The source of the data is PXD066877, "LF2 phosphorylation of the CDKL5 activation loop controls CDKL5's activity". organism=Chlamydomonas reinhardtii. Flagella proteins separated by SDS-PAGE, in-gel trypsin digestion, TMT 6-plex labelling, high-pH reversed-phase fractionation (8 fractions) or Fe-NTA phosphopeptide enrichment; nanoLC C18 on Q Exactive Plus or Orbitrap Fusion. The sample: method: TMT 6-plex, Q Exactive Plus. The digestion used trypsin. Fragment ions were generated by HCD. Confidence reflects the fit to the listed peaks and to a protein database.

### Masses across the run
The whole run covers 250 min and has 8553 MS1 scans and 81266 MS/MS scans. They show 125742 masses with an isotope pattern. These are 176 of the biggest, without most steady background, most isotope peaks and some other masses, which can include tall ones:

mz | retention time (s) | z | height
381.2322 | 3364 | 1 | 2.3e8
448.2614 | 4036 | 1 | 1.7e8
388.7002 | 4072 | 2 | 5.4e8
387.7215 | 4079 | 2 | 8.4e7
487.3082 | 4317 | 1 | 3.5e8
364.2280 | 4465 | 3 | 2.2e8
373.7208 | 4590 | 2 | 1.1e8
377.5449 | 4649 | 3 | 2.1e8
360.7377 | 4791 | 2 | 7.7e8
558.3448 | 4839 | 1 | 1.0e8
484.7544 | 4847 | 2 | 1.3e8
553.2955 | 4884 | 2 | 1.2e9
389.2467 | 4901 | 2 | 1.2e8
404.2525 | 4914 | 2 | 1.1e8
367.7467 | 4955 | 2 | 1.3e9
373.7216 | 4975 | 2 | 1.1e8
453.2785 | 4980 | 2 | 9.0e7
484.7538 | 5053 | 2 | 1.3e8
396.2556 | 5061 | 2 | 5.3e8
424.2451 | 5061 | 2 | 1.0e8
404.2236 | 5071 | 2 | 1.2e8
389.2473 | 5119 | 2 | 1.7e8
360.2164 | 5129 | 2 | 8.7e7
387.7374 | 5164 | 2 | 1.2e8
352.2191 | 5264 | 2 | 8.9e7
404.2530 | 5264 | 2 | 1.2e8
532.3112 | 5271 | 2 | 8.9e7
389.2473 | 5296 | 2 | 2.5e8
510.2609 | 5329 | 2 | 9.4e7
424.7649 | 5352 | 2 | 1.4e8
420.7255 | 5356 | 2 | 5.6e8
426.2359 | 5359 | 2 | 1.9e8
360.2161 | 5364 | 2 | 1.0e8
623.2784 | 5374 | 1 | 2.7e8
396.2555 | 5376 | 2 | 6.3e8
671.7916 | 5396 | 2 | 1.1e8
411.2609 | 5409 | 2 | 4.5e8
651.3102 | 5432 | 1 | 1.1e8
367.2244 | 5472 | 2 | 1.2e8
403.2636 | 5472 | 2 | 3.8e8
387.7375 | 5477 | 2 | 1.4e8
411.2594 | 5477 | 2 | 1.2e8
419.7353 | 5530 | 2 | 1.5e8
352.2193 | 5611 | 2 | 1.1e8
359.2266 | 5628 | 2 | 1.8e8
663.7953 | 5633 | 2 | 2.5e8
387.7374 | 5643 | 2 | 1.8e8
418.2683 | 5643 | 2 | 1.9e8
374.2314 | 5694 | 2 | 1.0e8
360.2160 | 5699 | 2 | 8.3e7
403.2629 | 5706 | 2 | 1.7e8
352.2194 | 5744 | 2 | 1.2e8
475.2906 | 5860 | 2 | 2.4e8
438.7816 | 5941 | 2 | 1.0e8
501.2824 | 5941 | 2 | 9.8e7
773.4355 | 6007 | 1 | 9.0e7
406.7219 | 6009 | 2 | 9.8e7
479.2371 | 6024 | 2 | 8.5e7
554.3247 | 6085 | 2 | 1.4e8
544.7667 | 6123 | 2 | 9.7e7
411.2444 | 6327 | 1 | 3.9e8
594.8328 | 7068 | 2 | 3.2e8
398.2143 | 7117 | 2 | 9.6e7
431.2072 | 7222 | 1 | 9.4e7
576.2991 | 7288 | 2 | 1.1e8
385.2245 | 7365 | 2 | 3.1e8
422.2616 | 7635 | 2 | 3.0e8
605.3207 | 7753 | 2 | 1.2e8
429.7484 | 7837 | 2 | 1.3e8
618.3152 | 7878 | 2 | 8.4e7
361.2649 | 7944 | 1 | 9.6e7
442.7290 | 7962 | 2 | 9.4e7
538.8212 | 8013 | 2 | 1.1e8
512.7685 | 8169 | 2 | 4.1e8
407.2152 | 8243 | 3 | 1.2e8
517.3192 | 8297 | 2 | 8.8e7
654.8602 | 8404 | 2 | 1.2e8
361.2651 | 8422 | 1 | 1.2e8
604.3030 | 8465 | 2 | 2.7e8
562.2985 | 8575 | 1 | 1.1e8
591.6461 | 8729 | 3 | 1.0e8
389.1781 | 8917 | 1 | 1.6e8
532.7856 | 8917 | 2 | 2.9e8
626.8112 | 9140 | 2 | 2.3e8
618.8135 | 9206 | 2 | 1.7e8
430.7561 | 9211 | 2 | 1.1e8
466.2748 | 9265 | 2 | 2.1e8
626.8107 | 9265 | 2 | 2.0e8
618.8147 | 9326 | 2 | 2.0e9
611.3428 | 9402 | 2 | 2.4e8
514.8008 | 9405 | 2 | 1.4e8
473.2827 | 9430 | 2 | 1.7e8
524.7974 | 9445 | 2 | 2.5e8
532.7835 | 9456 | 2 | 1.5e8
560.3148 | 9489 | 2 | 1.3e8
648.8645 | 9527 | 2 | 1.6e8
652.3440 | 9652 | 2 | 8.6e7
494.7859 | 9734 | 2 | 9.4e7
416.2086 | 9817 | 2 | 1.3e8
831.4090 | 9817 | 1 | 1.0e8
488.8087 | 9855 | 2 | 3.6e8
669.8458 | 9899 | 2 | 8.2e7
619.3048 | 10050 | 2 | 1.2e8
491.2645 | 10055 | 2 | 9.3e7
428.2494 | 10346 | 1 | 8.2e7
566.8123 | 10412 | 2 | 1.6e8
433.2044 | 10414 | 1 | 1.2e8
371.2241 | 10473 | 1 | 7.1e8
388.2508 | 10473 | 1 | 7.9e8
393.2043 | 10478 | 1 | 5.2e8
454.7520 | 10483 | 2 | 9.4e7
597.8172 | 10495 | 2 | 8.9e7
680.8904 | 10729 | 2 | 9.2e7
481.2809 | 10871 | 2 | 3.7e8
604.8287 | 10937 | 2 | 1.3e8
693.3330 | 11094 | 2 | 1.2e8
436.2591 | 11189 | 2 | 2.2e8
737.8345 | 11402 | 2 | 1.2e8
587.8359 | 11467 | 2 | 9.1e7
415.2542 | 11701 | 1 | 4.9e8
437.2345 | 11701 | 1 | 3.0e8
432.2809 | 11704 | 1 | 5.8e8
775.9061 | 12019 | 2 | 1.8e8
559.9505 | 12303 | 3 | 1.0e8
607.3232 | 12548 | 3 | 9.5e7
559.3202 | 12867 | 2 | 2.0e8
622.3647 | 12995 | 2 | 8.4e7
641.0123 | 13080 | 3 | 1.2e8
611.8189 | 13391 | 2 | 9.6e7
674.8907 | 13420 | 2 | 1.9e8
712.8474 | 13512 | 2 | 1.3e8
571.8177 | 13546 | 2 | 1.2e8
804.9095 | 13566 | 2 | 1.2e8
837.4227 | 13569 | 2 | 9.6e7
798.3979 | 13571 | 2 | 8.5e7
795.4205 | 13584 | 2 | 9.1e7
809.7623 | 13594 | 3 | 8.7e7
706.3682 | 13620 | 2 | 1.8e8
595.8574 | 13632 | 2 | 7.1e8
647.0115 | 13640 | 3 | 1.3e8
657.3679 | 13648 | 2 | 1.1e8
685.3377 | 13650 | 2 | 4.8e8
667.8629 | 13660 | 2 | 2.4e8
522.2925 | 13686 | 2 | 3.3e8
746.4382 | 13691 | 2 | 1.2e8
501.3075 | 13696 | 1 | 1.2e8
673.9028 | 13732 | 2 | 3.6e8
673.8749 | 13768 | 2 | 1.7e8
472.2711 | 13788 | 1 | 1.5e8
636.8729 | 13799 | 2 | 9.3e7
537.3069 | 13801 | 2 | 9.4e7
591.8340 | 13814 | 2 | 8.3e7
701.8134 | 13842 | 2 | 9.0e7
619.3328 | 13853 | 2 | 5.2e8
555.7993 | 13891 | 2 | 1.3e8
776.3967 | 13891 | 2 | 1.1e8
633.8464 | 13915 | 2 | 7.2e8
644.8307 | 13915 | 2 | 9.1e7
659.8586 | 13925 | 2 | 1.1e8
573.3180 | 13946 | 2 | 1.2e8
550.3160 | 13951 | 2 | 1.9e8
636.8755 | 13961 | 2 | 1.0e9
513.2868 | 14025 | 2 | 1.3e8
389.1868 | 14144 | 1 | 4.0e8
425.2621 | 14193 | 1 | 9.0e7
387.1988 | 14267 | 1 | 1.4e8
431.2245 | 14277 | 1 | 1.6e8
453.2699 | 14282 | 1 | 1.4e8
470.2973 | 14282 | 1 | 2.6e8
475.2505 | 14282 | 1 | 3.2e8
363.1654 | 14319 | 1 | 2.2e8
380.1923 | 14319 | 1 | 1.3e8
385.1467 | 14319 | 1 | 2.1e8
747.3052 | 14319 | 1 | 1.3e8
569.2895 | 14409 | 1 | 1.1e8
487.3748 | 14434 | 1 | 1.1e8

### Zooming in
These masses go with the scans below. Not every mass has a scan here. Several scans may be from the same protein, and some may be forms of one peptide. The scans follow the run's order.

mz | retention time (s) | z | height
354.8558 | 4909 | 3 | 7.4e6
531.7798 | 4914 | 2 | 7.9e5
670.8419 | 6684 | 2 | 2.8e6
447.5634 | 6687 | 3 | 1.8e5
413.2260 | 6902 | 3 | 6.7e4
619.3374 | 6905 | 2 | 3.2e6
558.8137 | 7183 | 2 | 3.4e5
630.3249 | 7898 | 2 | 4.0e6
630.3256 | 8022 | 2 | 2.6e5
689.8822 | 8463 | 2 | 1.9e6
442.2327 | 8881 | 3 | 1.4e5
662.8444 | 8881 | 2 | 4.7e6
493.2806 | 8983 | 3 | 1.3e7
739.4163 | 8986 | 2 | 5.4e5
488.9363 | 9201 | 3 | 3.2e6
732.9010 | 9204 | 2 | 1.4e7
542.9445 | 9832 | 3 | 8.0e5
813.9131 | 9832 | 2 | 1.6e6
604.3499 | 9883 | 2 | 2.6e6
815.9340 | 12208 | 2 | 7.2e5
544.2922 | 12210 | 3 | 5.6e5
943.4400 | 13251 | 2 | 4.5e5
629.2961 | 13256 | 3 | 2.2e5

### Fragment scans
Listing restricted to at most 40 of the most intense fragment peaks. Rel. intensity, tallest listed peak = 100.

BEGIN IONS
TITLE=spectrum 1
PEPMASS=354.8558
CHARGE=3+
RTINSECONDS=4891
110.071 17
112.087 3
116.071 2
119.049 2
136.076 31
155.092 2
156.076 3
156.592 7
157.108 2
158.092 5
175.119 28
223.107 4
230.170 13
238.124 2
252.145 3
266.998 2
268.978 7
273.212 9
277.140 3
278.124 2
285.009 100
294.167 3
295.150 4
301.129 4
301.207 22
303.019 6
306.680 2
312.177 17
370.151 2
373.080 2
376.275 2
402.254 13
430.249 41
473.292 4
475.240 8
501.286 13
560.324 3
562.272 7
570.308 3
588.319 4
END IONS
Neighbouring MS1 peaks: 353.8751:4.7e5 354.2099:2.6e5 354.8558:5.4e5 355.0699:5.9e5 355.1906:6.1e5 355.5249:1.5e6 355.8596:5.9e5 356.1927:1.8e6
Putative peptide: [+229.1629]-AEASYHR [0.99]
From: Intraflagellar transport protein 81 (IFT81, Q68RJ5)
Annotation: [(430.25, "b2"), (136.08, "immonium Y"), (175.12, "y1"), (301.21, "b1"), (312.18, "y2"), (110.07, "immonium H"), (230.17, "intact tag"), (501.29, "b3"), (402.25, "a2"), (273.21, "a1"), (475.24, "y3"), (562.27, "y4"), (156.59, "y2++"), (158.09, "y1-NH3"), (295.15, "y2-NH3"), (473.29, "a3"), (588.32, "b4"), (301.13, "int. YH"), (560.32, "a4"), (570.31, "b4-H2O"), (294.17, "y2-H2O"), (112.09, "immonium R-NH3"), (238.12, "y3++"), (157.11, "y1-H2O")]

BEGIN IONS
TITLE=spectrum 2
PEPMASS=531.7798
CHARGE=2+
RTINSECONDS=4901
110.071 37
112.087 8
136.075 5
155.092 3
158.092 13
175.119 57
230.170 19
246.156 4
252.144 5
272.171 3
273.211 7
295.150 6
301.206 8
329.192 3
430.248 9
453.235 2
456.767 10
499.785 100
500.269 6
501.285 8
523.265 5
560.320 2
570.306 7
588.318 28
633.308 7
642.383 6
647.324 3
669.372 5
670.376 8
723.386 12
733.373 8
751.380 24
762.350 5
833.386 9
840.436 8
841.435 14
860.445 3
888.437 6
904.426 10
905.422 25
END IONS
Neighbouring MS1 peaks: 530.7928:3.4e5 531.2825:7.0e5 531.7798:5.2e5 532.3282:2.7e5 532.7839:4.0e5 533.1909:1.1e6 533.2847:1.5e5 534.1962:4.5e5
Same neutral mass as scan 1, in a different charge state and at about the same time. Recurring here: that scan's b1, b2, b3, b4 and y1.
Putative peptide: [+229.1629]-AEASYHR [0.98]
From: Intraflagellar transport protein 81 (IFT81, Q68RJ5)
Annotation: [(175.12, "y1"), (110.07, "immonium H"), (588.32, "b4"), (751.38, "b5"), (230.17, "intact tag"), (158.09, "y1-NH3"), (723.39, "a5"), (430.25, "b2"), (501.29, "b3"), (112.09, "immonium R-NH3"), (733.37, "b5-H2O"), (301.21, "b1"), (273.21, "a1"), (570.31, "b4-H2O"), (633.31, "y5"), (295.15, "y2-NH3"), (888.44, "b6"), (762.35, "y6"), (523.27, "precursor-NH3++"), (136.08, "immonium Y"), (860.45, "a6"), (560.32, "a4")]

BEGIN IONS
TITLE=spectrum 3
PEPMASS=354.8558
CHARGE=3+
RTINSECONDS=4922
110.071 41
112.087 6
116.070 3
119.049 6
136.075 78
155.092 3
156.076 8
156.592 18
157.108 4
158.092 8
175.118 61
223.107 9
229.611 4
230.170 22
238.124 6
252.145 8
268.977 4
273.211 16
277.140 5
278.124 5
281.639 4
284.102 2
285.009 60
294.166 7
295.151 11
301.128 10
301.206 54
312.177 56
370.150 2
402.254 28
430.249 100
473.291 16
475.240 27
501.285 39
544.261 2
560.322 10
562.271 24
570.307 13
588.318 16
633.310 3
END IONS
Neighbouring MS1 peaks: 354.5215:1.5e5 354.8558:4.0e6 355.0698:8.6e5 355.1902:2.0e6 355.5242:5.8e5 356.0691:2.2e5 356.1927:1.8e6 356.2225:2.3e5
Same precursor as scan 1. The peaks in common include scan 1's b3, b4, y1, y2, y2++, y3, y3++ and y4.
Putative peptide: [+229.1629]-AEASYHR [0.99]
From: Intraflagellar transport protein 81 (IFT81, Q68RJ5)
Annotation: [(430.25, "b2"), (136.08, "immonium Y"), (175.12, "y1"), (312.18, "y2"), (301.21, "b1"), (110.07, "immonium H"), (501.29, "b3"), (402.25, "a2"), (475.24, "y3"), (562.27, "y4"), (230.17, "intact tag"), (156.59, "y2++"), (273.21, "a1"), (473.29, "a3"), (588.32, "b4"), (570.31, "b4-H2O"), (295.15, "y2-NH3"), (560.32, "a4"), (301.13, "int. YH"), (158.09, "y1-NH3"), (294.17, "y2-H2O"), (238.12, "y3++"), (112.09, "immonium R-NH3"), (229.61, "y3-NH3++"), (281.64, "y4++"), (157.11, "y1-H2O"), (633.31, "y5"), (544.26, "y4-H2O")]

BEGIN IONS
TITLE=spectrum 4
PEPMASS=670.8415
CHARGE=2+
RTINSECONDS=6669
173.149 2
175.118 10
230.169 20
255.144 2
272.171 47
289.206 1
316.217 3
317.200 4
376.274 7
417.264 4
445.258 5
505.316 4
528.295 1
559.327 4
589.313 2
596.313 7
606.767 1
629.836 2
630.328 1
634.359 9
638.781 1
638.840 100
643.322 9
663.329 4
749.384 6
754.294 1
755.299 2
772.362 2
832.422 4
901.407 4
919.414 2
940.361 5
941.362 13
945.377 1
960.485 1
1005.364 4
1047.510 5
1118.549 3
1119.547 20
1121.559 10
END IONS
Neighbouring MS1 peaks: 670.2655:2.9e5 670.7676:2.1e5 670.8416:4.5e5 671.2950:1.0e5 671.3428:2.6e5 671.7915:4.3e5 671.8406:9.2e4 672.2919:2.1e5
Putative peptide: [+229.1629]-SQM[+15.9949]DEEK[+229.1629] [0.90]
From: Intraflagellar transport protein 81 (IFT81, Q68RJ5)
Annotation: [(638.84, "precursor-CH4SO++"), (230.17, "intact tag"), (643.32, "b4-CH4SO"), (634.36, "y3"), (376.27, "y1"), (749.38, "y4"), (445.26, "b2"), (832.42, "y5-CH4SO"), (901.41, "b6-CH4SO"), (317.20, "b1"), (417.26, "a2"), (505.32, "y2"), (772.36, "b5-CH4SO"), (960.49, "y6-CH4SO"), (528.30, "b3-CH4SO"), (289.21, "a1")]

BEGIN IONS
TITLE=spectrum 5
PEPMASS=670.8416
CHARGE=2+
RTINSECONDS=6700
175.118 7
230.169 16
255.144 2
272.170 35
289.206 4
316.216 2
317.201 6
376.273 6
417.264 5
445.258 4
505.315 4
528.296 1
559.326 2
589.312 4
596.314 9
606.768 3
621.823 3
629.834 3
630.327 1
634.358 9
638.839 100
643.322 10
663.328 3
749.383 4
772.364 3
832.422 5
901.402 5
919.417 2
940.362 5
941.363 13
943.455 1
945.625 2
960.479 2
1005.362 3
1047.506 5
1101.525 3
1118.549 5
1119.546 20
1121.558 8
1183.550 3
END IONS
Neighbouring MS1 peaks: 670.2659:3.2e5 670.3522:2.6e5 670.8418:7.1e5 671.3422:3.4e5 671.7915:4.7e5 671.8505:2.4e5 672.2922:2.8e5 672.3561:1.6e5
Same precursor as scan 4. Recurring here: that scan's b1, b2, y1, y2, y3 and y4.
Putative peptide: [+229.1629]-SQM[+15.9949]DEEK[+229.1629] [0.90]
From: Intraflagellar transport protein 81 (IFT81, Q68RJ5)
Annotation: [(638.84, "precursor-CH4SO++"), (230.17, "intact tag"), (643.32, "b4-CH4SO"), (634.36, "y3"), (376.27, "y1"), (317.20, "b1"), (901.40, "b6-CH4SO"), (417.26, "a2"), (832.42, "y5-CH4SO"), (445.26, "b2"), (289.21, "a1"), (505.32, "y2"), (749.38, "y4"), (772.36, "b5-CH4SO"), (960.48, "y6-CH4SO"), (528.30, "b3-CH4SO")]

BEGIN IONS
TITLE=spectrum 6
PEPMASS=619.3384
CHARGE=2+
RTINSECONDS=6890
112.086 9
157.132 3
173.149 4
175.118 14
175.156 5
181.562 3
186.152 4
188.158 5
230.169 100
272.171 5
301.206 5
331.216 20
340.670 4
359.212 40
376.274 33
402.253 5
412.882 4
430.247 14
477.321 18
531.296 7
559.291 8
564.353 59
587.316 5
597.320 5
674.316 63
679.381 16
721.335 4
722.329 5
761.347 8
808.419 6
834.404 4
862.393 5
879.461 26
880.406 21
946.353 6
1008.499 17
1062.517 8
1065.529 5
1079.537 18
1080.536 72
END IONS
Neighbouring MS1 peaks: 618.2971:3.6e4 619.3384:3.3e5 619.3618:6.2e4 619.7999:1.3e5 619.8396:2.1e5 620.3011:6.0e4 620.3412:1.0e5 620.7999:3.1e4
Putative peptide: [+229.1629]-EAEDSTK[+229.1629] [0.99]
From: Intraflagellar transport protein 81 (IFT81, Q68RJ5)
Annotation: [(230.17, "intact tag"), (674.32, "b4"), (564.35, "y3"), (359.21, "b1"), (376.27, "y1"), (879.46, "y6"), (331.22, "a1"), (477.32, "y2"), (679.38, "y4"), (430.25, "b2"), (559.29, "b3"), (761.35, "b5"), (531.30, "a3"), (808.42, "y5"), (402.25, "a2"), (862.39, "b6"), (834.40, "a6")]

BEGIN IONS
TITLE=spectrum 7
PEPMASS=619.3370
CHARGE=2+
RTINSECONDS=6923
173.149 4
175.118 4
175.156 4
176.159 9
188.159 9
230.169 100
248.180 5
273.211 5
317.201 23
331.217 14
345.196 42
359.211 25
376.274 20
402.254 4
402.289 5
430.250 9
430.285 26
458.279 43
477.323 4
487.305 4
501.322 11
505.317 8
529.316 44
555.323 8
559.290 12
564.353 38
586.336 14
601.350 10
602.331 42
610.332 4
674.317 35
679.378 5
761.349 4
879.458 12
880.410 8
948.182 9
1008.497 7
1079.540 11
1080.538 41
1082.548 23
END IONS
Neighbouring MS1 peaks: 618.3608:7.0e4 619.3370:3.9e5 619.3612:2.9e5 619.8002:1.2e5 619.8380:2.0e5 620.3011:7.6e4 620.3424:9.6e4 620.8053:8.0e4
The same precursor as scan 6. Shared peaks include that scan's b3, b4, b5, y1, y2, y3, y4 and y6.
Putative peptide: [+229.1629]-EAEDSTK[+229.1629] [0.99]
From: Intraflagellar transport protein 81 (IFT81, Q68RJ5)
Annotation: [(230.17, "intact tag"), (564.35, "y3"), (674.32, "b4"), (359.21, "b1"), (376.27, "y1"), (331.22, "a1"), (879.46, "y6"), (559.29, "b3"), (430.25, "b2"), (679.38, "y4"), (761.35, "b5"), (610.33, "precursor-H2O++"), (477.32, "y2"), (402.25, "a2")]

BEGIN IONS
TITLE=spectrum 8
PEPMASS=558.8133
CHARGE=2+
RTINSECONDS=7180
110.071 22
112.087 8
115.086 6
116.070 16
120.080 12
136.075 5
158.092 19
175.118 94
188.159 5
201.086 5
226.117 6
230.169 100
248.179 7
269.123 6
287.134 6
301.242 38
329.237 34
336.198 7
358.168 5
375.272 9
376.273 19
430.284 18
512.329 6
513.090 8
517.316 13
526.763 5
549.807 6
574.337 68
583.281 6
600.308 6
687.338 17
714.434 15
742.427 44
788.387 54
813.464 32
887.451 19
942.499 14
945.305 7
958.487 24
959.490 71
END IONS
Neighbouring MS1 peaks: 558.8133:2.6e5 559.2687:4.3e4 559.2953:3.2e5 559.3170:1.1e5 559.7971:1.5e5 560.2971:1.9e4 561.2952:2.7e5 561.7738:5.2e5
Putative peptide: [+229.1629]-VTSGPAAER [0.99]
From: Intraflagellar transport protein 81 (IFT81, Q68RJ5)
Annotation: [(230.17, "intact tag"), (175.12, "y1"), (574.34, "b4"), (788.39, "y8"), (742.43, "b6"), (301.24, "a1"), (329.24, "b1"), (813.46, "b7"), (158.09, "y1-NH3"), (430.28, "b2"), (687.34, "y7"), (714.43, "a6"), (942.50, "b8"), (517.32, "b3"), (112.09, "immonium R-NH3"), (600.31, "y6"), (583.28, "y6-NH3"), (226.12, "int. GPA"), (549.81, "precursor-H2O++"), (287.13, "y2-NH3"), (201.09, "int. AE"), (358.17, "y3-NH3")]

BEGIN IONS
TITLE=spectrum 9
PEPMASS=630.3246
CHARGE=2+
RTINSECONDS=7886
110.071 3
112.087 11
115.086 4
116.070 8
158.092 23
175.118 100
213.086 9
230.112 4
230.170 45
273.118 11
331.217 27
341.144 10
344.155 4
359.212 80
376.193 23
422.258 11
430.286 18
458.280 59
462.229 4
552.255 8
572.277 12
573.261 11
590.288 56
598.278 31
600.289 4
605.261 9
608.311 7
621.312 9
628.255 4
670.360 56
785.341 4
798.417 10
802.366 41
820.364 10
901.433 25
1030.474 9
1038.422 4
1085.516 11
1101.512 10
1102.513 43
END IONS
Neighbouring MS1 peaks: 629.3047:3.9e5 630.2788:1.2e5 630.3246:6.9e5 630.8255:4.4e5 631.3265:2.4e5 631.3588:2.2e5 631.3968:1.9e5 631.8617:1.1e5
Putative peptide: [+229.1629]-EVPDQTADR [0.99]
From: Intraflagellar transport protein 81 (IFT81, Q68RJ5)
Annotation: [(175.12, "y1"), (359.21, "b1"), (458.28, "b2"), (590.29, "y5"), (670.36, "b4"), (230.17, "intact tag"), (802.37, "y7"), (331.22, "a1"), (901.43, "y8"), (158.09, "y1-NH3"), (430.29, "a2"), (572.28, "y5-H2O"), (273.12, "y2-NH3"), (112.09, "immonium R-NH3"), (573.26, "y5-NH3"), (798.42, "b5"), (341.14, "int. PDQ"), (213.09, "int. PD"), (621.31, "precursor-H2O++"), (628.26, "int. PDQTAD"), (344.16, "y3-NH3"), (462.23, "y4"), (230.11, "int. QT"), (785.34, "y7-NH3")]

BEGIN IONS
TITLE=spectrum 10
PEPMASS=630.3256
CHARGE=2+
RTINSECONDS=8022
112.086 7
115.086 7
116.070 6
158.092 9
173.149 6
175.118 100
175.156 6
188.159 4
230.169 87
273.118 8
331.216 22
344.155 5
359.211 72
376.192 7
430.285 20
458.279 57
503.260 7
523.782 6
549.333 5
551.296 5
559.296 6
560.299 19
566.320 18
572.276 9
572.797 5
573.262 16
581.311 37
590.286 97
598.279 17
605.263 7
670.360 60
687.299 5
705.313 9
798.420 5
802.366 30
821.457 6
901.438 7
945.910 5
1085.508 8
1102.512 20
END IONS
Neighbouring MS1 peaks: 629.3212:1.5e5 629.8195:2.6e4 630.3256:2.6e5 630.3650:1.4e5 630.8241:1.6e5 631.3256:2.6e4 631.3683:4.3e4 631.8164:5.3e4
Same precursor as scan 9, but 2 min later. The peaks in common include scan 9's b1, b2, b4, b5, y1, y5, y7 and y8.
Putative peptide: [+229.1629]-EVPDQTADR [0.99]
From: Intraflagellar transport protein 81 (IFT81, Q68RJ5)
Annotation: [(175.12, "y1"), (590.29, "y5"), (230.17, "intact tag"), (359.21, "b1"), (670.36, "b4"), (458.28, "b2"), (802.37, "y7"), (331.22, "a1"), (430.29, "a2"), (573.26, "y5-NH3"), (705.31, "y6"), (158.09, "y1-NH3"), (572.28, "y5-H2O"), (273.12, "y2-NH3"), (112.09, "immonium R-NH3"), (901.44, "y8"), (798.42, "b5"), (687.30, "y6-H2O"), (344.16, "y3-NH3")]

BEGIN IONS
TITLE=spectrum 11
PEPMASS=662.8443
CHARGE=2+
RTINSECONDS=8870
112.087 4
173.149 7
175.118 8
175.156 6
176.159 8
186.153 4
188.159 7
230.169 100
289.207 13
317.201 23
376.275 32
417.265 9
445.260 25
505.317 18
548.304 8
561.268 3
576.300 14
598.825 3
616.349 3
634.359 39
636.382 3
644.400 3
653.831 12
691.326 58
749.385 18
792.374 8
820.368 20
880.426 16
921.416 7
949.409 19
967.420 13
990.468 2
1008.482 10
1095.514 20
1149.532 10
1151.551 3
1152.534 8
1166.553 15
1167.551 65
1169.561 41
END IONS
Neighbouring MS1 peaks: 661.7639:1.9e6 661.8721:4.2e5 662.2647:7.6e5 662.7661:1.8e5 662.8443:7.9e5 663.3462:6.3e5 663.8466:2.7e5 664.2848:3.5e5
Compared with scan 4, this peptide measures about 15.99 Da lighter. The peaks in common include that scan's b1, b2, y1, y2, y3 and y4.
Putative peptide: [+229.1629]-SQMDEEK[+229.1629] [0.99]
From: Intraflagellar transport protein 81 (IFT81, Q68RJ5)
Annotation: [(230.17, "intact tag"), (691.33, "b4"), (634.36, "y3"), (376.28, "y1"), (445.26, "b2"), (317.20, "b1"), (820.37, "b5"), (949.41, "b6"), (505.32, "y2"), (749.39, "y4"), (880.43, "y5"), (576.30, "b3"), (289.21, "a1"), (653.83, "precursor-H2O++"), (1008.48, "y6"), (417.27, "a2"), (548.30, "a3"), (792.37, "a5"), (921.42, "a6"), (616.35, "y3-H2O"), (990.47, "y6-H2O")]

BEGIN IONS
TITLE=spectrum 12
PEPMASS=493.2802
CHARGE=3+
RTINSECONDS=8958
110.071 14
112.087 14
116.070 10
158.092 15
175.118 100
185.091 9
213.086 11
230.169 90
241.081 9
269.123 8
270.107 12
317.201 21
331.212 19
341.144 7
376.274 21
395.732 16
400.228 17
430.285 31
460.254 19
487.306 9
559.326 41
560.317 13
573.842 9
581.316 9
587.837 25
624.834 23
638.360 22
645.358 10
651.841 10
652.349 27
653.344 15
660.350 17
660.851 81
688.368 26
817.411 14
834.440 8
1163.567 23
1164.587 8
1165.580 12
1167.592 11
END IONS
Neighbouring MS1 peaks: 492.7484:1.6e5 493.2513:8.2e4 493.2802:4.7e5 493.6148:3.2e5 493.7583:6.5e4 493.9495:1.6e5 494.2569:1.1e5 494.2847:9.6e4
Putative peptide: [+229.1629]-SLEEEK[+229.1629]ER [0.99]
From: Intraflagellar transport protein 81 (IFT81, Q68RJ5)
Annotation: [(175.12, "y1"), (230.17, "intact tag"), (559.33, "b3"), (430.29, "b2"), (688.37, "b4"), (587.84, "b6++"), (317.20, "b1"), (460.25, "y5++"), (331.21, "y3++"), (395.73, "y4++"), (158.09, "y1-NH3"), (817.41, "b5"), (112.09, "immonium R-NH3"), (487.31, "int. EK[+229.1629]"), (581.32, "y7++")]

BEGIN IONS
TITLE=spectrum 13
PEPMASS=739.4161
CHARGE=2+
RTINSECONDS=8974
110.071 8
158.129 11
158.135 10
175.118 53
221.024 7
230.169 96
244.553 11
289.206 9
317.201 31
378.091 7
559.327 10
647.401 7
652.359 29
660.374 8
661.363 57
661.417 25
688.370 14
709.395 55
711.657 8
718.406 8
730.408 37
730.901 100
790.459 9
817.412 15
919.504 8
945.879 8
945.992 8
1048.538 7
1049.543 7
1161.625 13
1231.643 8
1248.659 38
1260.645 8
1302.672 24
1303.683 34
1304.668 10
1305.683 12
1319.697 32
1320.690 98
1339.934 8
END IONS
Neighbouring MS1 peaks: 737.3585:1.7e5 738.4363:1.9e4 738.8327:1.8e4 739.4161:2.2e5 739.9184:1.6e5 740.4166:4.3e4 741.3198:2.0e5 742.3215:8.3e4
Same neutral mass as scan 12, at another charge and at about the same time. Shared peaks include scan 12's b1, b3, b4, b5 and y1.
Putative peptide: [+229.1629]-SLEEEK[+229.1629]ER [0.99]
From: Intraflagellar transport protein 81 (IFT81, Q68RJ5)
Annotation: [(730.90, "precursor-NH3++"), (230.17, "intact tag"), (175.12, "y1"), (730.41, "precursor-H2O++"), (317.20, "b1"), (652.36, "b7++"), (661.42, "y3"), (817.41, "b5"), (688.37, "b4"), (1161.63, "y7"), (559.33, "b3"), (289.21, "a1"), (790.46, "y4"), (919.50, "y5"), (660.37, "a4"), (1049.54, "y6 M+1"), (1048.54, "y6")]

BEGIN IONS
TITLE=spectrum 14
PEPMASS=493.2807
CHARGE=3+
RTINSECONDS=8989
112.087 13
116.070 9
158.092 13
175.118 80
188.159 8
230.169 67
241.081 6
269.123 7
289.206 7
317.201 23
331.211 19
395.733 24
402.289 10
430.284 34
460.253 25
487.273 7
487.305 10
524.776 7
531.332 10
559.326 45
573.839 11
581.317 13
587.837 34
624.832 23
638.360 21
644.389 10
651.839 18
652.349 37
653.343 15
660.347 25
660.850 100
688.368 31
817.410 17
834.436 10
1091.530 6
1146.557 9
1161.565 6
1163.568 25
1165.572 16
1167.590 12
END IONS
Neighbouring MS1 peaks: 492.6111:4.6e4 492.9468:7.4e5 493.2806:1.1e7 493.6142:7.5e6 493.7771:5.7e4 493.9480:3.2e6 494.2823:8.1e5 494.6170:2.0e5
The same precursor as scan 12. Recurring here: scan 12's b4, b5, b6++, y1, y3++, y4++, y5++ and y7++.
Putative peptide: [+229.1629]-SLEEEK[+229.1629]ER [0.99]
From: Intraflagellar transport protein 81 (IFT81, Q68RJ5)
Annotation: [(175.12, "y1"), (230.17, "intact tag"), (559.33, "b3"), (430.28, "b2"), (587.84, "b6++"), (688.37, "b4"), (460.25, "y5++"), (395.73, "y4++"), (317.20, "b1"), (331.21, "y3++"), (817.41, "b5"), (158.09, "y1-NH3"), (112.09, "immonium R-NH3"), (581.32, "y7++"), (531.33, "a3"), (487.31, "int. EK[+229.1629]"), (402.29, "a2"), (644.39, "y3-NH3"), (487.27, "precursor-H2O+++"), (524.78, "y6++"), (289.21, "a1")]

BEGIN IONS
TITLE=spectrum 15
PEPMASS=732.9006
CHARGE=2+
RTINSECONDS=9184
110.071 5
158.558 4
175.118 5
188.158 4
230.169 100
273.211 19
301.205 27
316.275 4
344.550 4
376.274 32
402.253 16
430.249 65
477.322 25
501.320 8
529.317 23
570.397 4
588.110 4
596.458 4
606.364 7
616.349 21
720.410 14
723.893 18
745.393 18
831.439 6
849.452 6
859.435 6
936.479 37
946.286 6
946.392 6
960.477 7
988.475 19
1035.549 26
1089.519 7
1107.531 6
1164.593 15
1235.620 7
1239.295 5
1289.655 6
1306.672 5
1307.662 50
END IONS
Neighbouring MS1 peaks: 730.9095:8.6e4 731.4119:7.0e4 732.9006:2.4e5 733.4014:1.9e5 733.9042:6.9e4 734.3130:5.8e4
Putative peptide: [+229.1629]-AEVSENETK[+229.1629] [0.99]
From: Intraflagellar transport protein 81 (IFT81, Q68RJ5)
Annotation: [(230.17, "intact tag"), (430.25, "b2"), (936.48, "y6"), (376.27, "y1"), (301.21, "b1"), (1035.55, "y7"), (477.32, "y2"), (529.32, "b3"), (616.35, "b4"), (988.48, "b7"), (273.21, "a1"), (723.89, "precursor-H2O++"), (745.39, "b5"), (402.25, "a2"), (1164.59, "y8"), (720.41, "y4"), (501.32, "a3"), (606.36, "y3"), (1089.52, "b8"), (960.48, "a7"), (859.44, "b6"), (831.44, "y5-H2O"), (849.45, "y5")]

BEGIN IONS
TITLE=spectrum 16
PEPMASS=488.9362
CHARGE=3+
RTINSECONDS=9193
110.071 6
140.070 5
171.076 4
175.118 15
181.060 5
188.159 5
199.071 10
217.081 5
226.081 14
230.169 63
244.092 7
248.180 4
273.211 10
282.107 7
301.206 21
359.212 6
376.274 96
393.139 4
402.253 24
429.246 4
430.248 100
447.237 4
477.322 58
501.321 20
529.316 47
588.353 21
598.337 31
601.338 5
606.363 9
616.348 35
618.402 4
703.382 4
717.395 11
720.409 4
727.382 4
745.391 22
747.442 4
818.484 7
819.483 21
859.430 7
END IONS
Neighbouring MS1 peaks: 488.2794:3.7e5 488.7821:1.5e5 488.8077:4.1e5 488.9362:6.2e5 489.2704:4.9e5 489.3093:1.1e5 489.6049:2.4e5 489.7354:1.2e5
Same neutral mass as scan 15, at another charge and at about the same time. Shared peaks include scan 15's b3, b4, b5, b6, y1, y2, y3 and y4.
Putative peptide: [+229.1629]-AEVSENETK[+229.1629] [0.99]
From: Intraflagellar transport protein 81 (IFT81, Q68RJ5)
Annotation: [(430.25, "b2"), (376.27, "y1"), (230.17, "intact tag"), (477.32, "y2"), (529.32, "b3"), (616.35, "b4"), (598.34, "b4-H2O"), (402.25, "a2"), (745.39, "b5"), (301.21, "b1"), (588.35, "y3-H2O"), (501.32, "a3"), (226.08, "int. EN-H2O"), (717.40, "a5"), (273.21, "a1"), (199.07, "int. SE-H2O"), (606.36, "y3"), (859.43, "b6"), (244.09, "int. EN"), (217.08, "int. SE"), (703.38, "y4-NH3"), (727.38, "b5-H2O"), (720.41, "y4")]

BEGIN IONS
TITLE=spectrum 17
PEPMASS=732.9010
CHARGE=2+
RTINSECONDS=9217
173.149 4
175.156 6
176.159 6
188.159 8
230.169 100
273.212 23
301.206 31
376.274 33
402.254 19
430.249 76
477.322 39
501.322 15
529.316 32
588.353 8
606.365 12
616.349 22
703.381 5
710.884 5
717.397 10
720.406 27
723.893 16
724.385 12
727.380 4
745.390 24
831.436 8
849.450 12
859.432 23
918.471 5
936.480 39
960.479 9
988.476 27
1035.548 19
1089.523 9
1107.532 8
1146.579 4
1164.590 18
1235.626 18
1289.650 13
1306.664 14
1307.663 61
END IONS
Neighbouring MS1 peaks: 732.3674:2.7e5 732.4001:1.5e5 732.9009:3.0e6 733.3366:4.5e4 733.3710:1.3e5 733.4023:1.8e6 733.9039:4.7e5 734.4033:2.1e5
Same neutral mass as scan 16, in a different charge state and at about the same time. Shared peaks include scan 16's b3, b4, b5, b6, y1, y2, y3 and y4.
Putative peptide: [+229.1629]-AEVSENETK[+229.1629] [0.99]
From: Intraflagellar transport protein 81 (IFT81, Q68RJ5)
Annotation: [(230.17, "intact tag"), (430.25, "b2"), (477.32, "y2"), (936.48, "y6"), (376.27, "y1"), (529.32, "b3"), (301.21, "b1"), (720.41, "y4"), (988.48, "b7"), (745.39, "b5"), (859.43, "b6"), (273.21, "a1"), (616.35, "b4"), (1035.55, "y7"), (402.25, "a2"), (1164.59, "y8"), (723.89, "precursor-H2O++"), (501.32, "a3"), (724.39, "precursor-NH3++"), (849.45, "y5"), (606.37, "y3"), (717.40, "a5"), (1089.52, "b8"), (960.48, "a7"), (831.44, "y5-H2O"), (588.35, "y3-H2O"), (918.47, "y6-H2O"), (703.38, "y4-NH3"), (1146.58, "y8-H2O"), (727.38, "b5-H2O")]

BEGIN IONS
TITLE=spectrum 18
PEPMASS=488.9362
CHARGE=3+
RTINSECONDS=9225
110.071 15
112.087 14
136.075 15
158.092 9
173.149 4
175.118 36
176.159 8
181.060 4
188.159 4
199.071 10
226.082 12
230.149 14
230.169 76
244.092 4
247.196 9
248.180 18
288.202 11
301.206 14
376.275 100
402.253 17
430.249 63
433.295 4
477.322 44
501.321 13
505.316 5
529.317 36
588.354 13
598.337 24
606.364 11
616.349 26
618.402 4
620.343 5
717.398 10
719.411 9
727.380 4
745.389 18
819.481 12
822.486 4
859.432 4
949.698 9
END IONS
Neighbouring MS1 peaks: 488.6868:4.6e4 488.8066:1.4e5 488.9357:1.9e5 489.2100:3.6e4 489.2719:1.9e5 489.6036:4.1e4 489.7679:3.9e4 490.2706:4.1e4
Same precursor as scan 16. Recurring here: that scan's b2, b3, b4, b5, b6, y1, y2 and y3.
Putative peptide: [+229.1629]-AEVSENETK[+229.1629] [0.99]
From: Intraflagellar transport protein 81 (IFT81, Q68RJ5)
Annotation: [(376.28, "y1"), (230.17, "intact tag"), (430.25, "b2"), (477.32, "y2"), (529.32, "b3"), (616.35, "b4"), (598.34, "b4-H2O"), (745.39, "b5"), (402.25, "a2"), (301.21, "b1"), (588.35, "y3-H2O"), (501.32, "a3"), (226.08, "int. EN-H2O"), (606.36, "y3"), (717.40, "a5"), (244.09, "int. EN"), (727.38, "b5-H2O"), (859.43, "b6")]

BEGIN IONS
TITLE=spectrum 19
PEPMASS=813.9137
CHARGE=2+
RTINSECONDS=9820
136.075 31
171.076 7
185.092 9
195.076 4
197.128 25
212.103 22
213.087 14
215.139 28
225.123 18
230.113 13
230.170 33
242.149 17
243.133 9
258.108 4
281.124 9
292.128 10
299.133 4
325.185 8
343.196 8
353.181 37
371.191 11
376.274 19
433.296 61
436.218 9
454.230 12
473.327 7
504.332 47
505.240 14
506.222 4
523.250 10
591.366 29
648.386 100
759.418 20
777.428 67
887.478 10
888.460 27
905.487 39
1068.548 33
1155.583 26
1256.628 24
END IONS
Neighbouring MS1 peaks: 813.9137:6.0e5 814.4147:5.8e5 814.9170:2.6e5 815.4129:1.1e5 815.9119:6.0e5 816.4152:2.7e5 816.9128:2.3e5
Putative peptide: ELQTSYQEGSAGK[+229.1629] [0.99]
From: Intraflagellar transport protein 81 (IFT81, Q68RJ5)
Annotation: [(648.39, "y5"), (777.43, "y6"), (433.30, "y2"), (504.33, "y3"), (905.49, "y7"), (353.18, "b3-H2O"), (230.17, "intact tag"), (1068.55, "y8"), (136.08, "immonium Y"), (591.37, "y4"), (215.14, "a2"), (888.46, "y7-NH3"), (1155.58, "y9"), (1256.63, "y10"), (212.10, "int. QT-H2O"), (759.42, "y6-H2O"), (376.27, "y1"), (225.12, "b2-H2O"), (242.15, "int. LQ"), (230.11, "int. QT"), (454.23, "b4-H2O"), (371.19, "b3"), (292.13, "int. YQ"), (887.48, "y7-H2O"), (243.13, "b2"), (343.20, "a3"), (258.11, "int. QE")]

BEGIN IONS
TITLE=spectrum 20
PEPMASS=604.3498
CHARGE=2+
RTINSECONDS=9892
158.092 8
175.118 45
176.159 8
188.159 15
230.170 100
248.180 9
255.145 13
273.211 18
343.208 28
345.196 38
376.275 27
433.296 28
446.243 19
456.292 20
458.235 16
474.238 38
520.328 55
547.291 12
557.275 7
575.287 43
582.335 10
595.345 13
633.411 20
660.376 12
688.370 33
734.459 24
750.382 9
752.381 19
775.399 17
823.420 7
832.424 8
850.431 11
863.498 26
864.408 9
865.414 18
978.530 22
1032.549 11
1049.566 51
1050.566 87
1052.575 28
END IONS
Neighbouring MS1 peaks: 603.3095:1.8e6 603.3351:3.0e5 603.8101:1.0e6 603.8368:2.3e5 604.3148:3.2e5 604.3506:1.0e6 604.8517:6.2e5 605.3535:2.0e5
Putative peptide: [+229.1629]-DETISGK[+229.1629] [0.99]
From: Protein arginine N-methyltransferase 1 (PRMT1, A8IEF3)
Annotation: [(230.17, "intact tag"), (520.33, "y3"), (575.29, "b3"), (474.24, "b2"), (345.20, "b1"), (688.37, "b4"), (433.30, "y2"), (376.28, "y1"), (863.50, "y6"), (734.46, "y5"), (633.41, "y4"), (446.24, "a2"), (775.40, "b5"), (595.35, "precursor-H2O++"), (660.38, "a4"), (547.29, "a3"), (832.42, "b6"), (557.28, "b3-H2O")]

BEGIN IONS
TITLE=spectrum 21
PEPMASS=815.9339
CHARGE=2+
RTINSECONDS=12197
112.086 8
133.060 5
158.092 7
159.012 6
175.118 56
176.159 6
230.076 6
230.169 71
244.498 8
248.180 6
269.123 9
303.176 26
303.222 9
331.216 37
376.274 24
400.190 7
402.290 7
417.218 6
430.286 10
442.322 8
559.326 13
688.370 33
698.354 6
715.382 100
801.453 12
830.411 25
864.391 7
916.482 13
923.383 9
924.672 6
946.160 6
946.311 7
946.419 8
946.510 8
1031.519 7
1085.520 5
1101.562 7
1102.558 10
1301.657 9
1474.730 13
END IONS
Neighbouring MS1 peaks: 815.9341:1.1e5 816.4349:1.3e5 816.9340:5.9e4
Putative peptide: [+229.1629]-TVEEIN[+0.9840]NAINQR [0.99]
From: Intraflagellar transport protein 81 (IFT81, Q68RJ5)
Annotation: [(715.38, "y6"), (230.17, "intact tag"), (175.12, "y1"), (331.22, "b1"), (688.37, "b4"), (303.18, "y2"), (830.41, "y7"), (916.48, "b6"), (559.33, "b3"), (801.45, "b5"), (430.29, "b2"), (1102.56, "b8 M+1"), (303.22, "a1"), (112.09, "immonium R-NH3"), (158.09, "y1-NH3"), (1101.56, "b8"), (402.29, "a2"), (400.19, "y3-NH3"), (698.35, "y6-NH3"), (230.08, "int. N[+0.9840]N"), (417.22, "y3")]

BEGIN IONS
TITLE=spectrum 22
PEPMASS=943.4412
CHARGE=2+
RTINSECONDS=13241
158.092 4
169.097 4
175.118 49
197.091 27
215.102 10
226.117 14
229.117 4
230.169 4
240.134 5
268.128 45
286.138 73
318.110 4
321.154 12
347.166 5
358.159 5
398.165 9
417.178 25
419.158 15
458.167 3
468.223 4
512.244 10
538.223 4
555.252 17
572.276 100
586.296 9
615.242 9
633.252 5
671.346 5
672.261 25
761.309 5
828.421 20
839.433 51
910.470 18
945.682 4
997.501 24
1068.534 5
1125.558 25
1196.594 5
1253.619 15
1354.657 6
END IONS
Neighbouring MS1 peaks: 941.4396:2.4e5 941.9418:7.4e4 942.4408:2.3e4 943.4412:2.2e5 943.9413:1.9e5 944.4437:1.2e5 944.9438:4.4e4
Putative peptide: [+42.0106]-ATAMDTGAGASAPAVPQGDR [0.99]
From: Protein arginine N-methyltransferase 1 (PRMT1, A8IEF3)
Annotation: [(572.28, "y5"), (286.14, "b3"), (839.43, "y8"), (175.12, "y1"), (268.13, "b3-H2O"), (197.09, "b2-H2O"), (417.18, "b4"), (672.26, "b7-H2O"), (1125.56, "y12"), (997.50, "y10"), (910.47, "y9"), (555.25, "y5-NH3"), (419.16, "int. TAMD"), (1253.62, "y14"), (226.12, "int. PQ"), (215.10, "b2"), (398.17, "int. PQGD"), (615.24, "b6-H2O"), (1354.66, "y15"), (240.13, "int. APA"), (1196.59, "y13"), (1068.53, "y11"), (761.31, "b8"), (347.17, "y3"), (671.35, "y6"), (633.25, "b6"), (169.10, "int. AP"), (158.09, "y1-NH3"), (318.11, "int. AMD")]

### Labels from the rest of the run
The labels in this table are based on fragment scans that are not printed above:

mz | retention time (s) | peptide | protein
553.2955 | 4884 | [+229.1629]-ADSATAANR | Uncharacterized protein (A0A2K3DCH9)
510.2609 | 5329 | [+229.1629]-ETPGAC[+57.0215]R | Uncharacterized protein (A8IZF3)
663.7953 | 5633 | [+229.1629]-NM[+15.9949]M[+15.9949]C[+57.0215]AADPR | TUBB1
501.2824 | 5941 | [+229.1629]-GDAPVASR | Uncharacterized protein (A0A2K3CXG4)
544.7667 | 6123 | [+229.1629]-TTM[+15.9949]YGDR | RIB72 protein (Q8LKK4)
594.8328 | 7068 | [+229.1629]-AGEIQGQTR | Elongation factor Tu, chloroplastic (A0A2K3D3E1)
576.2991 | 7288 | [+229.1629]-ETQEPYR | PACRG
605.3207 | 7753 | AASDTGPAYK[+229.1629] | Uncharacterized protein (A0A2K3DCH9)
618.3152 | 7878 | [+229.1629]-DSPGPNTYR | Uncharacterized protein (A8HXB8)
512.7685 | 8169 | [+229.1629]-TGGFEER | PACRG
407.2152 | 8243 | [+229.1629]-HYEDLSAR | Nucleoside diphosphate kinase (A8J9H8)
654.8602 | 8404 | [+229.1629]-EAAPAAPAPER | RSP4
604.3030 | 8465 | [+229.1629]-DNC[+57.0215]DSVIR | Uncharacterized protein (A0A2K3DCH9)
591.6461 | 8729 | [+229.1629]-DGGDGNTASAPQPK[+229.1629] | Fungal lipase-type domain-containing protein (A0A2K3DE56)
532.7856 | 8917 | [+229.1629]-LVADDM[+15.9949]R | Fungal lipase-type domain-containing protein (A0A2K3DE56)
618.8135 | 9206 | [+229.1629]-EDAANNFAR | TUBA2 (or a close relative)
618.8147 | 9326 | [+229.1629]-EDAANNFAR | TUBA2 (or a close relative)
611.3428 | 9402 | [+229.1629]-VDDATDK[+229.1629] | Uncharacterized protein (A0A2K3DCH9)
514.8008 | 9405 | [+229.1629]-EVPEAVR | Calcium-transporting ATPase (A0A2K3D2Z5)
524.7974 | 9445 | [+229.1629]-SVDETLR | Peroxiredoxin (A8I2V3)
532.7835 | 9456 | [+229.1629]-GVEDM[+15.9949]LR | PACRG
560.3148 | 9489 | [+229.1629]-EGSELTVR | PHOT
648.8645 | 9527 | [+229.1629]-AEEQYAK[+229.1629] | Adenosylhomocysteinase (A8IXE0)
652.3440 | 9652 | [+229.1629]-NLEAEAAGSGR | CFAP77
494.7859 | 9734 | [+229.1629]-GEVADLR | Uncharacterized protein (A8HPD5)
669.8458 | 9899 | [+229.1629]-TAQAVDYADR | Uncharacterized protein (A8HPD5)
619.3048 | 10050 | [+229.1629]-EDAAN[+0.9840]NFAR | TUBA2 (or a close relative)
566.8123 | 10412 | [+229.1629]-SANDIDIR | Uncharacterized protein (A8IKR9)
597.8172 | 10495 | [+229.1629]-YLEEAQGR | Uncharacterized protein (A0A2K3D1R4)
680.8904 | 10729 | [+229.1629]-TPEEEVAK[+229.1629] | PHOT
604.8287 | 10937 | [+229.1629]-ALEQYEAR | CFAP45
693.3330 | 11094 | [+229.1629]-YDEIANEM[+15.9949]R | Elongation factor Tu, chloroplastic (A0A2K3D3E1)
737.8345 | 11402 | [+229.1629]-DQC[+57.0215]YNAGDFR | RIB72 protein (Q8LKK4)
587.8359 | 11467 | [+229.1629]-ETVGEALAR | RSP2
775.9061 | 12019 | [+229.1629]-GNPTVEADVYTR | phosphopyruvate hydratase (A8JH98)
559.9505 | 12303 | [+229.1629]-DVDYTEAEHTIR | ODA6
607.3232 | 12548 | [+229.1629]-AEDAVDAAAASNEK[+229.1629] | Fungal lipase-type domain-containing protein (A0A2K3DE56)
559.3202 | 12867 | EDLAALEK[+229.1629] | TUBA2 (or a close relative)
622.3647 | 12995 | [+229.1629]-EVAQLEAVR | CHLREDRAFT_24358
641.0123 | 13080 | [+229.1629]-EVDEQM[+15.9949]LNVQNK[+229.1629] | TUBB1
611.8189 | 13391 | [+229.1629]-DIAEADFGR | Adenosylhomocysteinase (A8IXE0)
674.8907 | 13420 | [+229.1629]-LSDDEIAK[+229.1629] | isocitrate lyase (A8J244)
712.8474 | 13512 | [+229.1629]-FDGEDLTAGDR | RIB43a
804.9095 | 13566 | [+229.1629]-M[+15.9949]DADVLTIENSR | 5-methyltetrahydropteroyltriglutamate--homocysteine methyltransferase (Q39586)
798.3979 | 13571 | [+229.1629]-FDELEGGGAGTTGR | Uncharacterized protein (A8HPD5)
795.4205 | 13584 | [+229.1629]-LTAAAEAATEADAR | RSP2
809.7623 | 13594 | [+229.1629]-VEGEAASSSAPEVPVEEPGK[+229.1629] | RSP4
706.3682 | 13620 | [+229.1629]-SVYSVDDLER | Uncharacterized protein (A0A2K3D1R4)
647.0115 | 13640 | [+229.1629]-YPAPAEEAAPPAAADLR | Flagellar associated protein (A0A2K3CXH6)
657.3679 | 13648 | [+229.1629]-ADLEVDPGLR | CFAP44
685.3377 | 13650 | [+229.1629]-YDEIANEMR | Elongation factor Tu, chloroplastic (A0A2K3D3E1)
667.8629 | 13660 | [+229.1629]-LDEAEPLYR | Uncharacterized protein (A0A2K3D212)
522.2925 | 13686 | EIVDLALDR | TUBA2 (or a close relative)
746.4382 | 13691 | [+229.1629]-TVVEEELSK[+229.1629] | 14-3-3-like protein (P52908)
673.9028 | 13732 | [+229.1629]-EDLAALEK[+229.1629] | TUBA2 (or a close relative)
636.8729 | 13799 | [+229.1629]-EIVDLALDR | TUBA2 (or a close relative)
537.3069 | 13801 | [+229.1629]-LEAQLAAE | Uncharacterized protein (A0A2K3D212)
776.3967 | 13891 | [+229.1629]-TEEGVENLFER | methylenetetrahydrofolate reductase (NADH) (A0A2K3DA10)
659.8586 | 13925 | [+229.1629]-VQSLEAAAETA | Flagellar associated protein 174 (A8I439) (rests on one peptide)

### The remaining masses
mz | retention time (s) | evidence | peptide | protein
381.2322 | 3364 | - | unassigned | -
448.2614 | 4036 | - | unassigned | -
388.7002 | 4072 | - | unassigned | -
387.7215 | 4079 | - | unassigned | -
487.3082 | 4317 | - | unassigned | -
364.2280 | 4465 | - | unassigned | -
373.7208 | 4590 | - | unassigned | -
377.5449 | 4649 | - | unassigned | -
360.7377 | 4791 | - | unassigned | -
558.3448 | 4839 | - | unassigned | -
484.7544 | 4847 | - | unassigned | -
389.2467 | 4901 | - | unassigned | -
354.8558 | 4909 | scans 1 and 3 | [+229.1629]-AEASYHR | IFT81
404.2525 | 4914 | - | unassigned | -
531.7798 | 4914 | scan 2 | [+229.1629]-AEASYHR | IFT81
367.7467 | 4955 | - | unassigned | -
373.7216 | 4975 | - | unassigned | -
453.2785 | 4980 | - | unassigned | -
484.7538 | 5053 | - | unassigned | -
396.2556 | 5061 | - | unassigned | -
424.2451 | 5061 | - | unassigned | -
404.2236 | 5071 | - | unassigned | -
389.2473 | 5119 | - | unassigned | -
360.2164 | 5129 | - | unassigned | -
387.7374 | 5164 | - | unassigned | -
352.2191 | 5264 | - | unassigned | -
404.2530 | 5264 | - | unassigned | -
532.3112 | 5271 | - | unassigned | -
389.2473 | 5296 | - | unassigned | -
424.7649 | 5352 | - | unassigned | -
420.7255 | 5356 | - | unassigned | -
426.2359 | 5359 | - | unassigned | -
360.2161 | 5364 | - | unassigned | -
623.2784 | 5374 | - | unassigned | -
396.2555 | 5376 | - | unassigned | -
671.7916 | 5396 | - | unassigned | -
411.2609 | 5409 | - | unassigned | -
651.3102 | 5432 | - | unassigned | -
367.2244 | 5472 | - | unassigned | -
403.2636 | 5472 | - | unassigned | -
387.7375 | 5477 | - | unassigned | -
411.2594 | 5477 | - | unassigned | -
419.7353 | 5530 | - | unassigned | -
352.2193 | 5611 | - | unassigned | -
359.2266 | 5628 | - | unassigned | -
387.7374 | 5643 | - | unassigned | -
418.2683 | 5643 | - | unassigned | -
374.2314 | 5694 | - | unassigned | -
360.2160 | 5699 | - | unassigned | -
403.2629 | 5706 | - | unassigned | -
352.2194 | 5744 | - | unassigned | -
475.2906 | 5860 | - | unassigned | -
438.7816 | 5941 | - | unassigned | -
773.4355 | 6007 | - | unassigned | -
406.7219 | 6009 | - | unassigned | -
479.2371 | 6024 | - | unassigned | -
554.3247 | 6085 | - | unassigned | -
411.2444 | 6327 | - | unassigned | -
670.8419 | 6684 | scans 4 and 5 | [+229.1629]-SQM[+15.9949]DEEK[+229.1629] | IFT81
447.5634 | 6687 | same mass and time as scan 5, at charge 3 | [+229.1629]-SQM[+15.9949]DEEK[+229.1629] | IFT81
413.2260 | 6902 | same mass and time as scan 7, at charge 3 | [+229.1629]-EAEDSTK[+229.1629] | IFT81
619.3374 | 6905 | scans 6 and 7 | [+229.1629]-EAEDSTK[+229.1629] | IFT81
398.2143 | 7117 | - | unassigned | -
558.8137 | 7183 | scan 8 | [+229.1629]-VTSGPAAER | IFT81
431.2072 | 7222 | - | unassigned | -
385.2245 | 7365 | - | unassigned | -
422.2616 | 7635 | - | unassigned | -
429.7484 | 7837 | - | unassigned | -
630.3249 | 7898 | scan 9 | [+229.1629]-EVPDQTADR | IFT81
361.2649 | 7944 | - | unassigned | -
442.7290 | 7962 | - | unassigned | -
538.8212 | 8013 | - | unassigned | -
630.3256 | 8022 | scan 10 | [+229.1629]-EVPDQTADR | IFT81
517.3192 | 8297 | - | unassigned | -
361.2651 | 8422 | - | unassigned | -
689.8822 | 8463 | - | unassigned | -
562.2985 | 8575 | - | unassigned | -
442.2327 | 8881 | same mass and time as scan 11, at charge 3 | [+229.1629]-SQMDEEK[+229.1629] | IFT81
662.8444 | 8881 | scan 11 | [+229.1629]-SQMDEEK[+229.1629] | IFT81
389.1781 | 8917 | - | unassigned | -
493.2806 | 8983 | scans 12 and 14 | [+229.1629]-SLEEEK[+229.1629]ER | IFT81
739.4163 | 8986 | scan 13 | [+229.1629]-SLEEEK[+229.1629]ER | IFT81
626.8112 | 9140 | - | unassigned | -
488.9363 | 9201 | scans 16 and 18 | [+229.1629]-AEVSENETK[+229.1629] | IFT81
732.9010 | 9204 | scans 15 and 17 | [+229.1629]-AEVSENETK[+229.1629] | IFT81
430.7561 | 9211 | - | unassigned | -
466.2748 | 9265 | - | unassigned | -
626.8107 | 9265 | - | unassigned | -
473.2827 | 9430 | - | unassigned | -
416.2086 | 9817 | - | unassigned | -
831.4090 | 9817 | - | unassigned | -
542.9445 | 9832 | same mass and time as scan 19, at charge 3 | ELQTSYQEGSAGK[+229.1629] | IFT81
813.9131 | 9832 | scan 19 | ELQTSYQEGSAGK[+229.1629] | IFT81
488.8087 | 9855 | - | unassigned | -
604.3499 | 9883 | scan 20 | [+229.1629]-DETISGK[+229.1629] | PRMT1
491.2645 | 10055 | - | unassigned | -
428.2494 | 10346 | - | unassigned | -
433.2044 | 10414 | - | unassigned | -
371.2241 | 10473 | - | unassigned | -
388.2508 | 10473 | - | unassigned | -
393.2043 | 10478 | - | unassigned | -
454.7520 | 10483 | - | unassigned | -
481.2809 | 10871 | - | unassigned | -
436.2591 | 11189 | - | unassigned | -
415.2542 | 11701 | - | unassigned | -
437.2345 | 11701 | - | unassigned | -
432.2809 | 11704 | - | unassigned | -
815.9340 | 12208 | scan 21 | [+229.1629]-TVEEIN[+0.9840]NAINQR | IFT81
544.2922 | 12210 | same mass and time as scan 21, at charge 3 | [+229.1629]-TVEEIN[+0.9840]NAINQR | IFT81
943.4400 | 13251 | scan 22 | [+42.0106]-ATAMDTGAGASAPAVPQGDR | PRMT1
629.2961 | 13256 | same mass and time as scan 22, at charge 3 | [+42.0106]-ATAMDTGAGASAPAVPQGDR | PRMT1
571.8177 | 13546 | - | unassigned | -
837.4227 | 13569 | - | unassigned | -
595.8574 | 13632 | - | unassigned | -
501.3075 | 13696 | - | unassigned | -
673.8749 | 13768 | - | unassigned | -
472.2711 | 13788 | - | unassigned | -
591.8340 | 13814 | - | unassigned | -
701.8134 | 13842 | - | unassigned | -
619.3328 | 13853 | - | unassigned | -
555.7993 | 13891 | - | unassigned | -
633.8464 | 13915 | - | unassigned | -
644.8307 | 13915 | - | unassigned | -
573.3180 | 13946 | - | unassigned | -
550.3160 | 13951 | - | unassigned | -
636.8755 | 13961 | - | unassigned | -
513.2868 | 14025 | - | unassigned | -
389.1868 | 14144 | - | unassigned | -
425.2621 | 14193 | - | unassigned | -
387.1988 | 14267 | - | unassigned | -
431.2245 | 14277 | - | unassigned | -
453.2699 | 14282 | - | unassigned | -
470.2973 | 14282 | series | likely an ethoxylated polymer, one of a series with steps of C2H4O | -
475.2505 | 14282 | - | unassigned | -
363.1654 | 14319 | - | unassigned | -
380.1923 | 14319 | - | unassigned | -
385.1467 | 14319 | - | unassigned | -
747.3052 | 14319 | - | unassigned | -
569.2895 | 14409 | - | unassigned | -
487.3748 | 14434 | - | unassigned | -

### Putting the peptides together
- Scans 1, 2, 3, 4, 5, 6, 7, 8, 9, 10, 11, 12, 13, 14, 15, 16, 17, 18, 19 and 21: 9 peptides of Intraflagellar transport protein 81 (IFT81, Q68RJ5). These scans cover residues 56-64, 175-182, 234-240, 247-259, 474-480, 490-501, 556-564, 582-590 and 601-607 of its 683 residues.
- Scans 20 and 22: 2 peptides of Protein arginine N-methyltransferase 1 (PRMT1, A8IEF3). These scans cover residues 2-21 and 302-308 of its 345 residues.